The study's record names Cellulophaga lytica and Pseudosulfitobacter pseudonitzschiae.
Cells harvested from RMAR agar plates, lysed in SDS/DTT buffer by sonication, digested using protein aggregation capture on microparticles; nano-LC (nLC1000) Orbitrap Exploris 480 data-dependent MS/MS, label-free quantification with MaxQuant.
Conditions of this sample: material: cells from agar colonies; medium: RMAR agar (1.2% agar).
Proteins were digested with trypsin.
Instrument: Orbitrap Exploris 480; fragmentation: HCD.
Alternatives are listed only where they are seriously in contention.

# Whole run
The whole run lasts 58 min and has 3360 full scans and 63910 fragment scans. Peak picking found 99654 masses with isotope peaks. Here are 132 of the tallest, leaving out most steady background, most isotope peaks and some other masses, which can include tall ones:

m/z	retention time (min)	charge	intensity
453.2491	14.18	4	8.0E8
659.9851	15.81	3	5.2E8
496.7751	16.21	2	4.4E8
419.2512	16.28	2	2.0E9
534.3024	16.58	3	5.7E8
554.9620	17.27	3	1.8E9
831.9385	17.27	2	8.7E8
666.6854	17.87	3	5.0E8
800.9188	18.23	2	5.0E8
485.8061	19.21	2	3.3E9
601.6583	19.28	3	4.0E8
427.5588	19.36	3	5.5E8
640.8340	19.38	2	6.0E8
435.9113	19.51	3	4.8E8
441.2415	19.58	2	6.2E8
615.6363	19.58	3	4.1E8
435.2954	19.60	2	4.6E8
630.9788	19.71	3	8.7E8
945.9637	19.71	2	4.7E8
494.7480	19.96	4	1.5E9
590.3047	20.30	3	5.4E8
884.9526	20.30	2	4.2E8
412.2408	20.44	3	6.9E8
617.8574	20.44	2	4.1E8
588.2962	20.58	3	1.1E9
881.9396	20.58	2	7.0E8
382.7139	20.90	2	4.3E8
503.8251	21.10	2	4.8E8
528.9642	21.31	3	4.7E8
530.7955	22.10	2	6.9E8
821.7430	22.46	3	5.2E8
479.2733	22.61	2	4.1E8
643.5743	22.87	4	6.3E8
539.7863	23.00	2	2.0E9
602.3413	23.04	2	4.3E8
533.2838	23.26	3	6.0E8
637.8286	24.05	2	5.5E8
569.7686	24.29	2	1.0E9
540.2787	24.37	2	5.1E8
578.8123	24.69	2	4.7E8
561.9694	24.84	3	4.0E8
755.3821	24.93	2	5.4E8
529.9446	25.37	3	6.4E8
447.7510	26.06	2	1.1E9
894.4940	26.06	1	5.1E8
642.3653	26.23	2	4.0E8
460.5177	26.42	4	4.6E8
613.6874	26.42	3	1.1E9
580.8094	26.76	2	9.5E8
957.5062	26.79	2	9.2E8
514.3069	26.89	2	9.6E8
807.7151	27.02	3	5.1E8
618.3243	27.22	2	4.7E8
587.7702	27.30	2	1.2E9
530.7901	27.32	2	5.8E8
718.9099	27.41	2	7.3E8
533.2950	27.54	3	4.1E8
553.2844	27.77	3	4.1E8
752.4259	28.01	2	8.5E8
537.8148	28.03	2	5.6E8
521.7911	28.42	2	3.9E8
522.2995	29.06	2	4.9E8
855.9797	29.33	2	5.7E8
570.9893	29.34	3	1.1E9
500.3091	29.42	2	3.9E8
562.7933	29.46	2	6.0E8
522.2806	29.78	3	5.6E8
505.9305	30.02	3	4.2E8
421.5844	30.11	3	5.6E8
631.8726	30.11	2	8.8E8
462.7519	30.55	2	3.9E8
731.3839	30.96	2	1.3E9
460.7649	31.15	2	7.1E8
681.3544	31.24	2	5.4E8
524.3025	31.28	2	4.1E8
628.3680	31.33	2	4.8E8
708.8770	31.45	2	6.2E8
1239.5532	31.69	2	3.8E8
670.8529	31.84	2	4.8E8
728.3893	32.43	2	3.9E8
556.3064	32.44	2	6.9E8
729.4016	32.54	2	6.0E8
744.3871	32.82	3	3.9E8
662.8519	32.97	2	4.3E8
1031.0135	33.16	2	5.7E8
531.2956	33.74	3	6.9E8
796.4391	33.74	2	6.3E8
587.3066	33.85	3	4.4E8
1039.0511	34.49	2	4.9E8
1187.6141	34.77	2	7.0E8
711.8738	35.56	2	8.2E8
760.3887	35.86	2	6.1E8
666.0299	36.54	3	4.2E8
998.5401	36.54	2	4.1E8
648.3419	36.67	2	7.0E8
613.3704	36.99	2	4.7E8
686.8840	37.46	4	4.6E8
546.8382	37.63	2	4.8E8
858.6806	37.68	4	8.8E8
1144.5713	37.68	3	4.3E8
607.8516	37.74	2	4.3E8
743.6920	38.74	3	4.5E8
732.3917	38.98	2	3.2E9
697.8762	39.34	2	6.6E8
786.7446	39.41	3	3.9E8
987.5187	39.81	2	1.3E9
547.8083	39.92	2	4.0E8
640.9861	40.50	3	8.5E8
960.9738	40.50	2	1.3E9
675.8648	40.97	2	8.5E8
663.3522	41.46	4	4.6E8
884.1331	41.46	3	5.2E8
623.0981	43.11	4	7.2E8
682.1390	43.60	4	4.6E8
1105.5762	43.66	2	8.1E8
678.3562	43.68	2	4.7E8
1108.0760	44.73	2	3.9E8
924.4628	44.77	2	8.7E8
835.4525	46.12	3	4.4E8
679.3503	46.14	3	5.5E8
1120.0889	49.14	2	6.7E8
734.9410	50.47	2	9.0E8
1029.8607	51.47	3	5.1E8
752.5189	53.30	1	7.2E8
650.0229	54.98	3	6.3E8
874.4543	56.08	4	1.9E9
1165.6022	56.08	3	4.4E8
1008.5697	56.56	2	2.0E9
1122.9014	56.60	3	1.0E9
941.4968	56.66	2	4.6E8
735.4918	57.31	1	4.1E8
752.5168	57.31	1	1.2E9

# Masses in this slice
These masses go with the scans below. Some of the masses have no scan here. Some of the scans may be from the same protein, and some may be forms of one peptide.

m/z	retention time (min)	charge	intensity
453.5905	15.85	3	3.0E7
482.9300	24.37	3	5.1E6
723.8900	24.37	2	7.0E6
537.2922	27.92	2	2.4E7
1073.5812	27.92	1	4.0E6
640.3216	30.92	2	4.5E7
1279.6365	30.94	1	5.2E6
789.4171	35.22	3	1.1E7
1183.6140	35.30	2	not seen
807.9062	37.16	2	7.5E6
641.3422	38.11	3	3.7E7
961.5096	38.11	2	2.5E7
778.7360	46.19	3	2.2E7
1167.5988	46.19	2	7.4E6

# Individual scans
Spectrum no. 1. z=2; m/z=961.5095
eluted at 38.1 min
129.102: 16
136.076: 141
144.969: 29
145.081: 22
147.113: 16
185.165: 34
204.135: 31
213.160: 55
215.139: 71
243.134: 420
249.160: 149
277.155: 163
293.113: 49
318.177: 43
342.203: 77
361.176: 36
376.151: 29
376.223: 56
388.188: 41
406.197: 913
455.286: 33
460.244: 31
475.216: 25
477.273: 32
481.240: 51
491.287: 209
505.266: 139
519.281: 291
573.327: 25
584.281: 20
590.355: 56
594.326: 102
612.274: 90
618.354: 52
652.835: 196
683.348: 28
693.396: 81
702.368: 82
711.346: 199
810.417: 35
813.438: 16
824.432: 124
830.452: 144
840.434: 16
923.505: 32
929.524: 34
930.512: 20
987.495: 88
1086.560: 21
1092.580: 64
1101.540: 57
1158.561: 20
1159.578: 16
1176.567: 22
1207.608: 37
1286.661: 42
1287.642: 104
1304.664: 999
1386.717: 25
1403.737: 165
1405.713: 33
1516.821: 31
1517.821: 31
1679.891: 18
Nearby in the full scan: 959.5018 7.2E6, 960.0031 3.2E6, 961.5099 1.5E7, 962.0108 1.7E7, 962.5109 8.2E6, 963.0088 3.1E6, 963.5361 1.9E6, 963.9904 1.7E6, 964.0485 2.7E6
Sequence: LEYIVPDYVHVLYNGK (almost certain, 99%)
Labelled peaks: 129.102 [y1-H2O], 136.076 [imm. Y], 147.113 [y1], 185.165 [internal-IV-CO], 204.135 [y2], 213.160 [internal-IV], 215.139 [a2], 243.134 [b2], 249.160 [internal-YI-CO], 277.155 [internal-YI], 293.113 [internal-EY], 318.177 [y3], 376.151 [internal-PDY], 376.223 [internal-YIV], 388.188 [b3-H2O], 406.197 [b3], 475.216 [internal-VPDY], 481.240 [y4], 491.287 [a4], 505.266 [internal-EYIV], 519.281 [b4], 590.355 [a5], 594.326 [y5], 612.274 [internal-PDYVH], 618.354 [b5], 652.835 [y11++], 693.396 [y6], 702.368 [y12++], 711.346 [internal-PDYVHV], 813.438 [y7-NH3], 830.452 [y7], 840.434 [y14++], 929.524 [y8], 1207.608 [y10], 1286.661 [y11-H2O], 1287.642 [y11-NH3], 1304.664 [y11], 1386.717 [y12-NH3], 1403.737 [y12], 1516.821 [y13], 1517.821 [y13 isotope], 1679.891 [y14]

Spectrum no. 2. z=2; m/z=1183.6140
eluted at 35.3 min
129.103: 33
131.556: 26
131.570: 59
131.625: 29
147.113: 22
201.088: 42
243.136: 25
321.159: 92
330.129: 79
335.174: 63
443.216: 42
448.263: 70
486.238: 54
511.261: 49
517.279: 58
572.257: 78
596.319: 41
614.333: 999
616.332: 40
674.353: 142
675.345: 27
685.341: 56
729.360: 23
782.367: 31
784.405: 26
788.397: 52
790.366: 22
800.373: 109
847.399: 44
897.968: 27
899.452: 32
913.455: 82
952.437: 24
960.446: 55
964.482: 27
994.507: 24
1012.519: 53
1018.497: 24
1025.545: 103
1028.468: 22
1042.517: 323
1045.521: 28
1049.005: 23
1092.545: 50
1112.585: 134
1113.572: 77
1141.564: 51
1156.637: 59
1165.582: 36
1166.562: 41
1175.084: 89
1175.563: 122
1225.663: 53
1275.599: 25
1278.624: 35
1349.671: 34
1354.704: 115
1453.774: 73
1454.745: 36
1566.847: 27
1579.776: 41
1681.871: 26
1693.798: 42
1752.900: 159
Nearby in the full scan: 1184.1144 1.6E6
Sequence: AEELELDLVEISPKADPPVC[+71.0371]K (highly likely, 90%)
Labelled peaks: 129.103 [y1-H2O], 147.113 [y1], 201.088 [b2], 243.136 [internal-EL], 321.159 [y2], 330.129 [b3], 443.216 [b4], 517.279 [y4], 572.257 [b5], 614.333 [y5], 685.341 [b6], 729.360 [y6], 800.373 [b7], 913.455 [b8], 994.507 [b9-H2O], 1012.519 [b9], 1025.545 [y9], 1112.585 [y10], 1113.572 [a10], 1141.564 [b10], 1225.663 [y11], 1354.704 [y12], 1453.774 [y13], 1681.871 [y15], 1752.900 [b16]

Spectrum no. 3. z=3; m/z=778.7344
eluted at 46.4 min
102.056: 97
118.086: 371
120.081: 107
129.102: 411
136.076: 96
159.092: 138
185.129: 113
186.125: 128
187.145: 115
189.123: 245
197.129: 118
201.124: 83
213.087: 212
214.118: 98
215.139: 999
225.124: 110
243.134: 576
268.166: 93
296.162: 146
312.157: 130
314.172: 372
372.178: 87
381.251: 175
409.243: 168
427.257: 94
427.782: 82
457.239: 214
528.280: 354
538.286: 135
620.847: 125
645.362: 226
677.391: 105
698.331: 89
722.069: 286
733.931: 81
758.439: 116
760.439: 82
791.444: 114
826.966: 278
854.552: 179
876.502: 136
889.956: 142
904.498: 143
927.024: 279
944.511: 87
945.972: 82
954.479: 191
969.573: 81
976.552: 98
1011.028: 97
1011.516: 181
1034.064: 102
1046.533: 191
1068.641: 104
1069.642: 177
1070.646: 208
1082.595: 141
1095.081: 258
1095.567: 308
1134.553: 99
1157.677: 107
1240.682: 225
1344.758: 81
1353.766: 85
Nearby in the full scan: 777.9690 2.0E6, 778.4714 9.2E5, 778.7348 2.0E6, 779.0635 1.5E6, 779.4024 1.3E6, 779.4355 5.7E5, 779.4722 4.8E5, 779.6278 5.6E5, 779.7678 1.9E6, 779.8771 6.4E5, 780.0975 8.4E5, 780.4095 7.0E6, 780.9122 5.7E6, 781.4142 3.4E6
Sequence: ELALELEEKGYDWIKQEAAV (almost certain, 99%)
Labelled peaks: 102.056 [a1], 118.086 [y1], 136.076 [imm. Y], 159.092 [imm. W], 185.129 [internal-LA], 186.125 [internal-KG], 189.123 [y2], 215.139 [a2], 225.124 [b2-H2O], 243.134 [b2], 296.162 [b3-H2O], 314.172 [b3], 372.178 [internal-ELE], 409.243 [b4-H2O], 427.257 [b4], 457.239 [internal-KQEA], 528.280 [b9++], 538.286 [b5-H2O], 645.362 [y6], 758.439 [y7], 889.956 [y15++], 944.511 [y8], 945.972 [y16-NH3++], 954.479 [y16++], 1011.028 [y17++], 1046.533 [y18++], 1095.567 [b10-NH3]

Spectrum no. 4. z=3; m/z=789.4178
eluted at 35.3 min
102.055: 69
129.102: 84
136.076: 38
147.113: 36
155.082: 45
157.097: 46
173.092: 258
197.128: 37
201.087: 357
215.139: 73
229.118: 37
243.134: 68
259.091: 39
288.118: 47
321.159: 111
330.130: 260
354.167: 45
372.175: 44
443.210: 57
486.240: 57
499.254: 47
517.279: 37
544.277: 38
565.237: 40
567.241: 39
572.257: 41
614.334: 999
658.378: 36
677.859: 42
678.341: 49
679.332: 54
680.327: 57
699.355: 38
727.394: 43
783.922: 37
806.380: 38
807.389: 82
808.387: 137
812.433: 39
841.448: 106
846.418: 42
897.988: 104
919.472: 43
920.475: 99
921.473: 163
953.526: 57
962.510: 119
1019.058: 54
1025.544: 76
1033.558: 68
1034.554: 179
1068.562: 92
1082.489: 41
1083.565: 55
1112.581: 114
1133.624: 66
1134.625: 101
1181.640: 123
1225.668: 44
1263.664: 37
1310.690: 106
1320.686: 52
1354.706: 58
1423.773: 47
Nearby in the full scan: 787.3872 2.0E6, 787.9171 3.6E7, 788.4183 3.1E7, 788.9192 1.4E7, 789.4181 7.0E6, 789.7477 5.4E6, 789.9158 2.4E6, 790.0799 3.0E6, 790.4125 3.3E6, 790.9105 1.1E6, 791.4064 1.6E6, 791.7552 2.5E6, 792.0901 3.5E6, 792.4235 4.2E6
The same neutral mass as scan 2, in a different charge state and at about the same time. Shared peaks include that scan's y1, y2, y4, y5, y9, y10, y11 and y12.
Sequence: AEELELDLVEISPKADPPVC[+71.0371]K (highly likely, 90%)
Labelled peaks: 102.055 [imm. E], 129.102 [y1-H2O], 147.113 [y1], 173.092 [a2], 197.128 [internal-PV], 201.087 [b2], 215.139 [internal-EL-CO], 229.118 [internal-LD], 243.134 [internal-EL], 259.091 [internal-EE], 321.159 [y2], 330.130 [b3], 354.167 [internal-EEL-H2O], 372.175 [internal-EEL], 443.210 [b4], 517.279 [y4], 572.257 [b5], 614.334 [y5], 677.859 [y12++], 727.394 [y13++], 783.922 [b14++], 841.448 [y15++], 897.988 [y16++], 962.510 [y17++], 1019.058 [y18++], 1025.544 [y9], 1083.565 [y19++], 1112.581 [y10], 1225.668 [y11], 1354.706 [y12]

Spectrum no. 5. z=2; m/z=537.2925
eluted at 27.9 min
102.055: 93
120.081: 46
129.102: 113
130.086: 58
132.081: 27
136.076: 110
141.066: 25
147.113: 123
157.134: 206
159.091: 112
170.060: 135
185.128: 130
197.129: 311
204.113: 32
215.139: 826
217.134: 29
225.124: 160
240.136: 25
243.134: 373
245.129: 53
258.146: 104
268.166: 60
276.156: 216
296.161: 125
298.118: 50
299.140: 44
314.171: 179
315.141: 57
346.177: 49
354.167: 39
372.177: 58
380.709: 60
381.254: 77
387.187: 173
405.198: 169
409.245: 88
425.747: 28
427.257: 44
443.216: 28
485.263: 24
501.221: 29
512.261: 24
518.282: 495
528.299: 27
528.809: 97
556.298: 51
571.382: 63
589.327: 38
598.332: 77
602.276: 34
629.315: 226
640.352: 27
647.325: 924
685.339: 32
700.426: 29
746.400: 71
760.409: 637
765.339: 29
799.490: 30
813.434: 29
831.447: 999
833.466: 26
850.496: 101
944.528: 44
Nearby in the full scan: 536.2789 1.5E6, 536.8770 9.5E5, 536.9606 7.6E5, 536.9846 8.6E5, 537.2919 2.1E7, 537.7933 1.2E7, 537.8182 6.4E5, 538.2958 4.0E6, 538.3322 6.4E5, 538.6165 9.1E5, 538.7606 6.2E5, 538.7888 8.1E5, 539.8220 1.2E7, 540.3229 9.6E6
Relative to scan 3, this peptide measures about 1260.61 Da lighter. Shared peaks include scan 3's b2, b3 and b4.
Sequence: ELALELEEK (almost certain, 99%)
Labelled peaks: 102.055 [a1], 129.102 [y1-H2O], 130.086 [y1-NH3], 147.113 [y1], 157.134 [internal-LA-CO], 185.128 [internal-LA], 215.139 [a2], 225.124 [b2-H2O], 243.134 [b2], 258.146 [y2-H2O], 276.156 [y2], 296.161 [b3-H2O], 314.171 [b3], 354.167 [internal-ELE-H2O], 372.177 [internal-ELE], 380.709 [y6++], 387.187 [y3-H2O], 405.198 [y3], 409.245 [b4-H2O], 427.257 [b4], 485.263 [internal-LELE], 501.221 [internal-ELEE], 518.282 [y4], 556.298 [b5], 629.315 [y5-H2O], 647.325 [y5], 760.409 [y6], 813.434 [y7-H2O], 831.447 [y7], 944.528 [y8]

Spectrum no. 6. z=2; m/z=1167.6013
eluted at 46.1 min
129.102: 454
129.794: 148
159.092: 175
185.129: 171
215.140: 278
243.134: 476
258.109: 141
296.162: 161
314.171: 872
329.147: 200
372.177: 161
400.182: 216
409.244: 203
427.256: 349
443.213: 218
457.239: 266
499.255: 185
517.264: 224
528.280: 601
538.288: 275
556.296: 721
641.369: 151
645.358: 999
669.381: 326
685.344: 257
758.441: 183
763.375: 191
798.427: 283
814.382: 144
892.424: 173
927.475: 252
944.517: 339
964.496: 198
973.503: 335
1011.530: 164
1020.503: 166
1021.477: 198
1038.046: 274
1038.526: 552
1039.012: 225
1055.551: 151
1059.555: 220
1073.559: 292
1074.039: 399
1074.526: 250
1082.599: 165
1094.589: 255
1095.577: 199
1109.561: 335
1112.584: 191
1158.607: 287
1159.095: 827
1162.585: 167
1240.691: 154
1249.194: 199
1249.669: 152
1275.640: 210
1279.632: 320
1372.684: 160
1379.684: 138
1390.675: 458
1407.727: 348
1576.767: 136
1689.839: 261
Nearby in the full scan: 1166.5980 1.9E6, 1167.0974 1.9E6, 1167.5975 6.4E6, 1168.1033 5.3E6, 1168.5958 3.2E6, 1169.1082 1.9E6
Same neutral mass as scan 3, in a different charge state and at about the same time. The peaks in common include that scan's b2, b3, b4, y6, y7 and y8.
Sequence: ELALELEEKGYDWIKQEAAV (almost certain, 99%)
Labelled peaks: 159.092 [imm. W], 185.129 [internal-LA], 215.140 [a2], 243.134 [b2], 258.109 [internal-QE], 296.162 [b3-H2O], 314.171 [b3], 329.147 [internal-QEA], 372.177 [internal-ELE], 400.182 [internal-QEAA], 409.244 [b4-H2O], 427.256 [b4], 457.239 [internal-KQEA], 499.255 [y5-H2O], 517.264 [y5], 538.288 [b5-H2O], 556.296 [b5], 645.358 [y6], 669.381 [b6], 758.441 [y7], 798.427 [b7], 927.475 [b8], 944.517 [y8], 964.496 [b16-H2O++], 973.503 [b16++], 1038.526 [b9-NH3], 1055.551 [b9], 1059.555 [y9], 1094.589 [b10-H2O], 1112.584 [b10], 1158.607 [precursor-H2O++], 1159.095 [precursor-NH3++], 1275.640 [b11], 1279.632 [y11], 1372.684 [b12-H2O], 1390.675 [b12], 1407.727 [y12], 1576.767 [b13], 1689.839 [b14]

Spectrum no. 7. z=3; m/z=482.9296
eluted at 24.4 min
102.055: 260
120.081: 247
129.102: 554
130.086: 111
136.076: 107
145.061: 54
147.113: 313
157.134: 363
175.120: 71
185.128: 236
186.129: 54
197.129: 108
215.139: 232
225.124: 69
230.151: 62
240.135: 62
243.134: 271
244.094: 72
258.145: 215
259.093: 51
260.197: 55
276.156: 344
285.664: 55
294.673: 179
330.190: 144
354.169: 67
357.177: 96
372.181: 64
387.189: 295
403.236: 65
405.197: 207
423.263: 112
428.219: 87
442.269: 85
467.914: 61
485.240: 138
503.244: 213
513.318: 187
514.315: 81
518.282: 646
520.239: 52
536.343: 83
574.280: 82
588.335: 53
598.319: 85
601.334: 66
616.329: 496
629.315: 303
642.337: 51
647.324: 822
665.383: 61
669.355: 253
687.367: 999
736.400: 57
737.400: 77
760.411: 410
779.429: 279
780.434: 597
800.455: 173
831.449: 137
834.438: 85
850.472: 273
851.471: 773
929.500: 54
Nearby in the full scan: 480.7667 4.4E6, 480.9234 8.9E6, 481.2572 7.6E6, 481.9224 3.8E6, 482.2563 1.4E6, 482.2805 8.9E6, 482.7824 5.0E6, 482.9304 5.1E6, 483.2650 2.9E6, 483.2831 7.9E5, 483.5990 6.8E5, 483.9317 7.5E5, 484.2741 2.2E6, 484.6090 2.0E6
Compared with scan 5, the neutral mass is about 373.20 Da heavier. The peaks in common include that scan's y1, y2, y3, y4, y5, y6 and y7. Shifted by that mass: that scan's b2 to 616.329 (b6 here), b3 to 687.367 (b7 here), b4 to 800.455 (b8 here), b5 to 929.500 (b9 here).
Sequence: SGTKELALELEEK (almost certain, 99%)
Labelled peaks: 102.055 [imm. E], 129.102 [y1-H2O], 130.086 [y1-NH3], 145.061 [b2], 147.113 [y1], 215.139 [internal-EL-CO], 225.124 [internal-EL-H2O], 230.151 [internal-TK], 243.134 [internal-EL], 258.145 [y2-H2O], 259.093 [internal-EE], 276.156 [y2], 357.177 [b4-NH3], 387.189 [y3-H2O], 405.197 [y3], 442.269 [internal-KELA], 485.240 [b5-H2O], 503.244 [b5], 518.282 [y4], 588.335 [a6], 598.319 [b6-H2O], 601.334 [y10++], 616.329 [b6], 629.315 [y5-H2O], 647.324 [y5], 669.355 [b7-H2O], 687.367 [b7], 760.411 [y6], 800.455 [b8], 831.449 [y7], 929.500 [b9]
Probable second peptide in the scan: IANELYLK [z=2] - 185.128 [b2], 260.197 [y2], 423.263 [y3], 536.343 [y4], 665.383 [y5], 779.429 [y6], 850.472 [y7]

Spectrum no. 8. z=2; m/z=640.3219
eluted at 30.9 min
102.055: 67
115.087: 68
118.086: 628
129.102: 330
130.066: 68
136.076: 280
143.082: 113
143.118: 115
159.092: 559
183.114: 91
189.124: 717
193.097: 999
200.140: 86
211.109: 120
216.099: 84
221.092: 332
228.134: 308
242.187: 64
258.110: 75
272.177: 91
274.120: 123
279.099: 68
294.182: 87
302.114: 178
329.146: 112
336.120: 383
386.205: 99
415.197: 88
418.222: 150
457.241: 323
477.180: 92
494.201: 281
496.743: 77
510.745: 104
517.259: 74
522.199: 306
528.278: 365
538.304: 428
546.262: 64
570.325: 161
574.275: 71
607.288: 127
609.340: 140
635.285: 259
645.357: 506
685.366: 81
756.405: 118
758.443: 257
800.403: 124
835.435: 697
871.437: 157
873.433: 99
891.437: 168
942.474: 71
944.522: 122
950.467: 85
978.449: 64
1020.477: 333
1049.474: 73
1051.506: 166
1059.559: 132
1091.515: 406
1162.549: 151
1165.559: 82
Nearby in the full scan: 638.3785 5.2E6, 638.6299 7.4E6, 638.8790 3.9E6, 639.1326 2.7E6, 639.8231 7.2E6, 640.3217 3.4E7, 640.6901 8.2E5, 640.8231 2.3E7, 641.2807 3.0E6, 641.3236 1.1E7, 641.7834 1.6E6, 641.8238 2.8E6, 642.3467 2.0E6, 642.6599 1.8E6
Relative to scan 3, this peptide measures about 1054.55 Da lighter. Shared peaks include that scan's y1, y2, y6, y7 and y8.
Sequence: GYDWIKQEAAV (almost certain, 99%)
Labelled peaks: 102.055 [imm. E], 115.087 [internal-AA-CO], 118.086 [y1], 136.076 [imm. Y], 143.082 [internal-AA], 159.092 [imm. W], 189.124 [y2], 193.097 [a2], 221.092 [b2], 242.187 [internal-IK], 258.110 [internal-QE], 274.120 [internal-DW-CO], 279.099 [internal-YD], 302.114 [internal-DW], 329.146 [internal-QEA], 336.120 [b3], 386.205 [internal-KQE], 415.197 [internal-DWI], 457.241 [internal-KQEA], 494.201 [a4], 510.745 [b8++], 517.259 [y5], 522.199 [b4], 546.262 [b9++], 607.288 [a5], 635.285 [b5], 645.357 [y6], 758.443 [y7], 873.433 [b7-H2O], 891.437 [b7], 944.522 [y8], 1020.477 [b8], 1091.515 [b9], 1162.549 [b10]

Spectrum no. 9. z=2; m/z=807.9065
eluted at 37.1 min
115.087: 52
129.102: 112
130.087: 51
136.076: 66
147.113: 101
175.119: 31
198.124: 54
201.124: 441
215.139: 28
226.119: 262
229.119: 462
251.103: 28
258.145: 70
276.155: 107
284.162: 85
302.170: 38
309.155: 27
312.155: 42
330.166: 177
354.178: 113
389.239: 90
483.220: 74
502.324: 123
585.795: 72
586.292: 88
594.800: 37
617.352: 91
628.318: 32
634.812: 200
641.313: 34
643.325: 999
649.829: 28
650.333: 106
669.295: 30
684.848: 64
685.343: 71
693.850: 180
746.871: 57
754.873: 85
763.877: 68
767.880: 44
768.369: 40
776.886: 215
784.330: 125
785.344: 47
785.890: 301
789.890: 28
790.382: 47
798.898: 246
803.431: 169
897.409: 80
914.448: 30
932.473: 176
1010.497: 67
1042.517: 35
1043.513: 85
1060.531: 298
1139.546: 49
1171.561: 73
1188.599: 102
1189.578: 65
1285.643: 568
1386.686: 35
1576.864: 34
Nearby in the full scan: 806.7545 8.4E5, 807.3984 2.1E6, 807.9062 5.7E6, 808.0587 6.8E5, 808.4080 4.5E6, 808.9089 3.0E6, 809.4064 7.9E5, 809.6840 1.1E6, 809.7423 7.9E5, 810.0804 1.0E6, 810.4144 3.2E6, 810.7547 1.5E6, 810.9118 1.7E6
Sequence: DLTPQQEWDLLEK (almost certain, 99%)
Labelled peaks: 129.102 [y1-H2O], 130.087 [y1-NH3], 147.113 [y1], 198.124 [internal-PQ-CO], 201.124 [a2], 215.139 [internal-LT], 226.119 [internal-PQ], 229.119 [b2], 258.145 [y2-H2O], 276.155 [y2], 302.170 [a3], 312.155 [b3-H2O], 330.166 [b3], 354.178 [internal-PQQ], 389.239 [y3], 483.220 [internal-PQQE], 502.324 [y4], 585.795 [y9-H2O++], 586.292 [y9-H2O++ isotope], 594.800 [y9++], 617.352 [y5], 634.812 [y10-NH3++], 643.325 [y10++], 669.295 [internal-PQQEW], 684.848 [y11-H2O++], 685.343 [y11-NH3++], 693.850 [y11++], 784.330 [internal-PQQEWD], 798.898 [precursor-H2O++], 803.431 [y6], 932.473 [y7], 1042.517 [y8-H2O], 1043.513 [y8-NH3], 1060.531 [y8], 1171.561 [y9-NH3], 1188.599 [y9], 1285.643 [y10], 1386.686 [y11]

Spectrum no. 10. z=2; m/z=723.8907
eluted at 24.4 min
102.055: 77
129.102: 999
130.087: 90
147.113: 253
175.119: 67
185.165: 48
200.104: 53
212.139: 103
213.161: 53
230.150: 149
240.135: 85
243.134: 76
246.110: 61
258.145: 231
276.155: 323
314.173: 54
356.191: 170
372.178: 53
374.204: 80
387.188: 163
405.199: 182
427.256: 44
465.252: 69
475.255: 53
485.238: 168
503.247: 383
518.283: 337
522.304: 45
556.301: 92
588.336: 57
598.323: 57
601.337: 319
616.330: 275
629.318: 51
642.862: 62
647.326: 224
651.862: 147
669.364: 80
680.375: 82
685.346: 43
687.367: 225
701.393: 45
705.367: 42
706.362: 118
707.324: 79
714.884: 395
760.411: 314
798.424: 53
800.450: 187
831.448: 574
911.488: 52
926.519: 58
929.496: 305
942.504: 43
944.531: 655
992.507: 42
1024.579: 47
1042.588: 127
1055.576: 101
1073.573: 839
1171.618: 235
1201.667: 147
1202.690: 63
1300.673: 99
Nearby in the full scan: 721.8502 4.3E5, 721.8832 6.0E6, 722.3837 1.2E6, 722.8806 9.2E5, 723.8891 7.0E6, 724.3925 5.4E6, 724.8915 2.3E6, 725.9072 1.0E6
The same neutral mass as scan 7, at another charge and at about the same time. Recurring here: scan 7's y1, y2, y3, y4, y5, y6, y7 and y10++.
Sequence: SGTKELALELEEK (almost certain, 99%)
Labelled peaks: 102.055 [imm. E], 129.102 [y1-H2O], 130.087 [y1-NH3], 147.113 [y1], 212.139 [internal-TK-H2O], 230.150 [internal-TK], 243.134 [internal-EL], 246.110 [b3], 258.145 [y2-H2O], 276.155 [y2], 314.173 [internal-ELA], 356.191 [b4-H2O], 372.178 [internal-ELE], 374.204 [b4], 387.188 [y3-H2O], 405.199 [y3], 427.256 [internal-ELAL], 465.252 [b9++], 475.255 [a5], 485.238 [b5-H2O], 503.247 [b5], 518.283 [y4], 588.336 [a6], 598.323 [b6-H2O], 601.337 [y10++], 616.330 [b6], 629.318 [y5-H2O], 642.862 [y11-H2O++], 647.326 [y5], 651.862 [y11++], 669.364 [b7-H2O], 680.375 [y12++], 687.367 [b7], 714.884 [precursor-H2O++], 760.411 [y6], 800.450 [b8], 831.448 [y7], 911.488 [b9-H2O], 926.519 [y8-H2O], 929.496 [b9], 944.531 [y8], 1042.588 [b10], 1073.573 [y9], 1171.618 [b11], 1201.667 [y10], 1300.673 [b12]

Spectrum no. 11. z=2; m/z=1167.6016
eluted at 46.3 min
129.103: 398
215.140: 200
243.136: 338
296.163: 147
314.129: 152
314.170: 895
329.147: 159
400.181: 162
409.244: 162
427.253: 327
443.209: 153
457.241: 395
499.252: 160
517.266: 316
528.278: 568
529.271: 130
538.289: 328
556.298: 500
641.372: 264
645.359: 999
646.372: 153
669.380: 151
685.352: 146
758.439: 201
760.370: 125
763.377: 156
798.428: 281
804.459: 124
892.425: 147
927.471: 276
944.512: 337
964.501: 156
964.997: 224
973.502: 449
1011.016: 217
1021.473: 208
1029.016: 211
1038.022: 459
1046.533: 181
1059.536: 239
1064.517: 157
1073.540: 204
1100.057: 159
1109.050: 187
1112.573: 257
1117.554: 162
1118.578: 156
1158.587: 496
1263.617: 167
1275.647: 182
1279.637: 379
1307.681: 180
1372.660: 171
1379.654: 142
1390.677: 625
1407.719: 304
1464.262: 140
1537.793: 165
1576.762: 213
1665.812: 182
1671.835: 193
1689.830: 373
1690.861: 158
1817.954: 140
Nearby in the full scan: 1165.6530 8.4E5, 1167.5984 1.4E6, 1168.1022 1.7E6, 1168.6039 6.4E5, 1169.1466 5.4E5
Same precursor as scan 6 and at about the same time. Recurring here: that scan's b16++, y5, y6, y7, y8, y9, y11 and y12.
Sequence: ELALELEEKGYDWIKQEAAV (almost certain, 99%)
Labelled peaks: 215.140 [a2], 243.136 [b2], 296.163 [b3-H2O], 314.170 [b3], 329.147 [internal-QEA], 400.181 [internal-QEAA], 409.244 [b4-H2O], 427.253 [b4], 457.241 [internal-KQEA], 499.252 [y5-H2O], 517.266 [y5], 538.289 [b5-H2O], 556.298 [b5], 645.359 [y6], 669.380 [b6], 758.439 [y7], 760.370 [y13-NH3++], 798.428 [b7], 927.471 [b8], 944.512 [y8], 964.501 [b16-H2O++], 964.997 [b16-NH3++], 973.502 [b16++], 1011.016 [y17++], 1029.016 [b17-H2O++], 1038.022 [b17++], 1046.533 [y18++], 1059.536 [y9], 1064.517 [b18-H2O++], 1073.540 [b18++], 1100.057 [b19-H2O++], 1109.050 [b19++], 1112.573 [b10], 1158.587 [precursor-H2O++], 1275.647 [b11], 1279.637 [y11], 1372.660 [b12-H2O], 1390.677 [b12], 1407.719 [y12], 1576.762 [b13], 1665.812 [y14], 1671.835 [b14-H2O], 1689.830 [b14], 1817.954 [b15]

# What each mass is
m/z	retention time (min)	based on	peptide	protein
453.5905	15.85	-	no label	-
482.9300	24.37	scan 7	SGTKELALELEEK	FeS assembly ATPase SufC (F0R9K6)
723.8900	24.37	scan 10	SGTKELALELEEK	FeS assembly ATPase SufC (F0R9K6)
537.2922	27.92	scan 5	ELALELEEK	FeS assembly ATPase SufC (F0R9K6)
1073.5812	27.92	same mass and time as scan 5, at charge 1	ELALELEEK	FeS assembly ATPase SufC (F0R9K6)
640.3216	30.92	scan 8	GYDWIKQEAAV	FeS assembly ATPase SufC (F0R9K6)
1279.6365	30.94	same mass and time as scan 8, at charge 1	GYDWIKQEAAV	FeS assembly ATPase SufC (F0R9K6)
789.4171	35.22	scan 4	AEELELDLVEISPKADPPVC[+71.0371]K	Translation initiation factor IF-3 (F0RHF7)
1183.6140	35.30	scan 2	AEELELDLVEISPKADPPVC[+71.0371]K	Translation initiation factor IF-3 (F0RHF7)
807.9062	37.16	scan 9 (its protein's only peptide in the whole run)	DLTPQQEWDLLEK	Deoxyhypusine synthase (F0REB1) (rests on one peptide)
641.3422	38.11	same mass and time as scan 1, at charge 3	LEYIVPDYVHVLYNGK	FeS assembly ATPase SufC (F0R9K6)
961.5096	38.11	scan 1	LEYIVPDYVHVLYNGK	FeS assembly ATPase SufC (F0R9K6)
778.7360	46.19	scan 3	ELALELEEKGYDWIKQEAAV	FeS assembly ATPase SufC (F0R9K6)
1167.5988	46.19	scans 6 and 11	ELALELEEKGYDWIKQEAAV	FeS assembly ATPase SufC (F0R9K6)

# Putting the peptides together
- Scans 1, 3, 5, 6, 7, 8, 10 and 11: 5 peptides of FeS assembly ATPase SufC (Celly_1514, F0R9K6). These scans cover residues 208-223 and 227-250 of its 250 residues.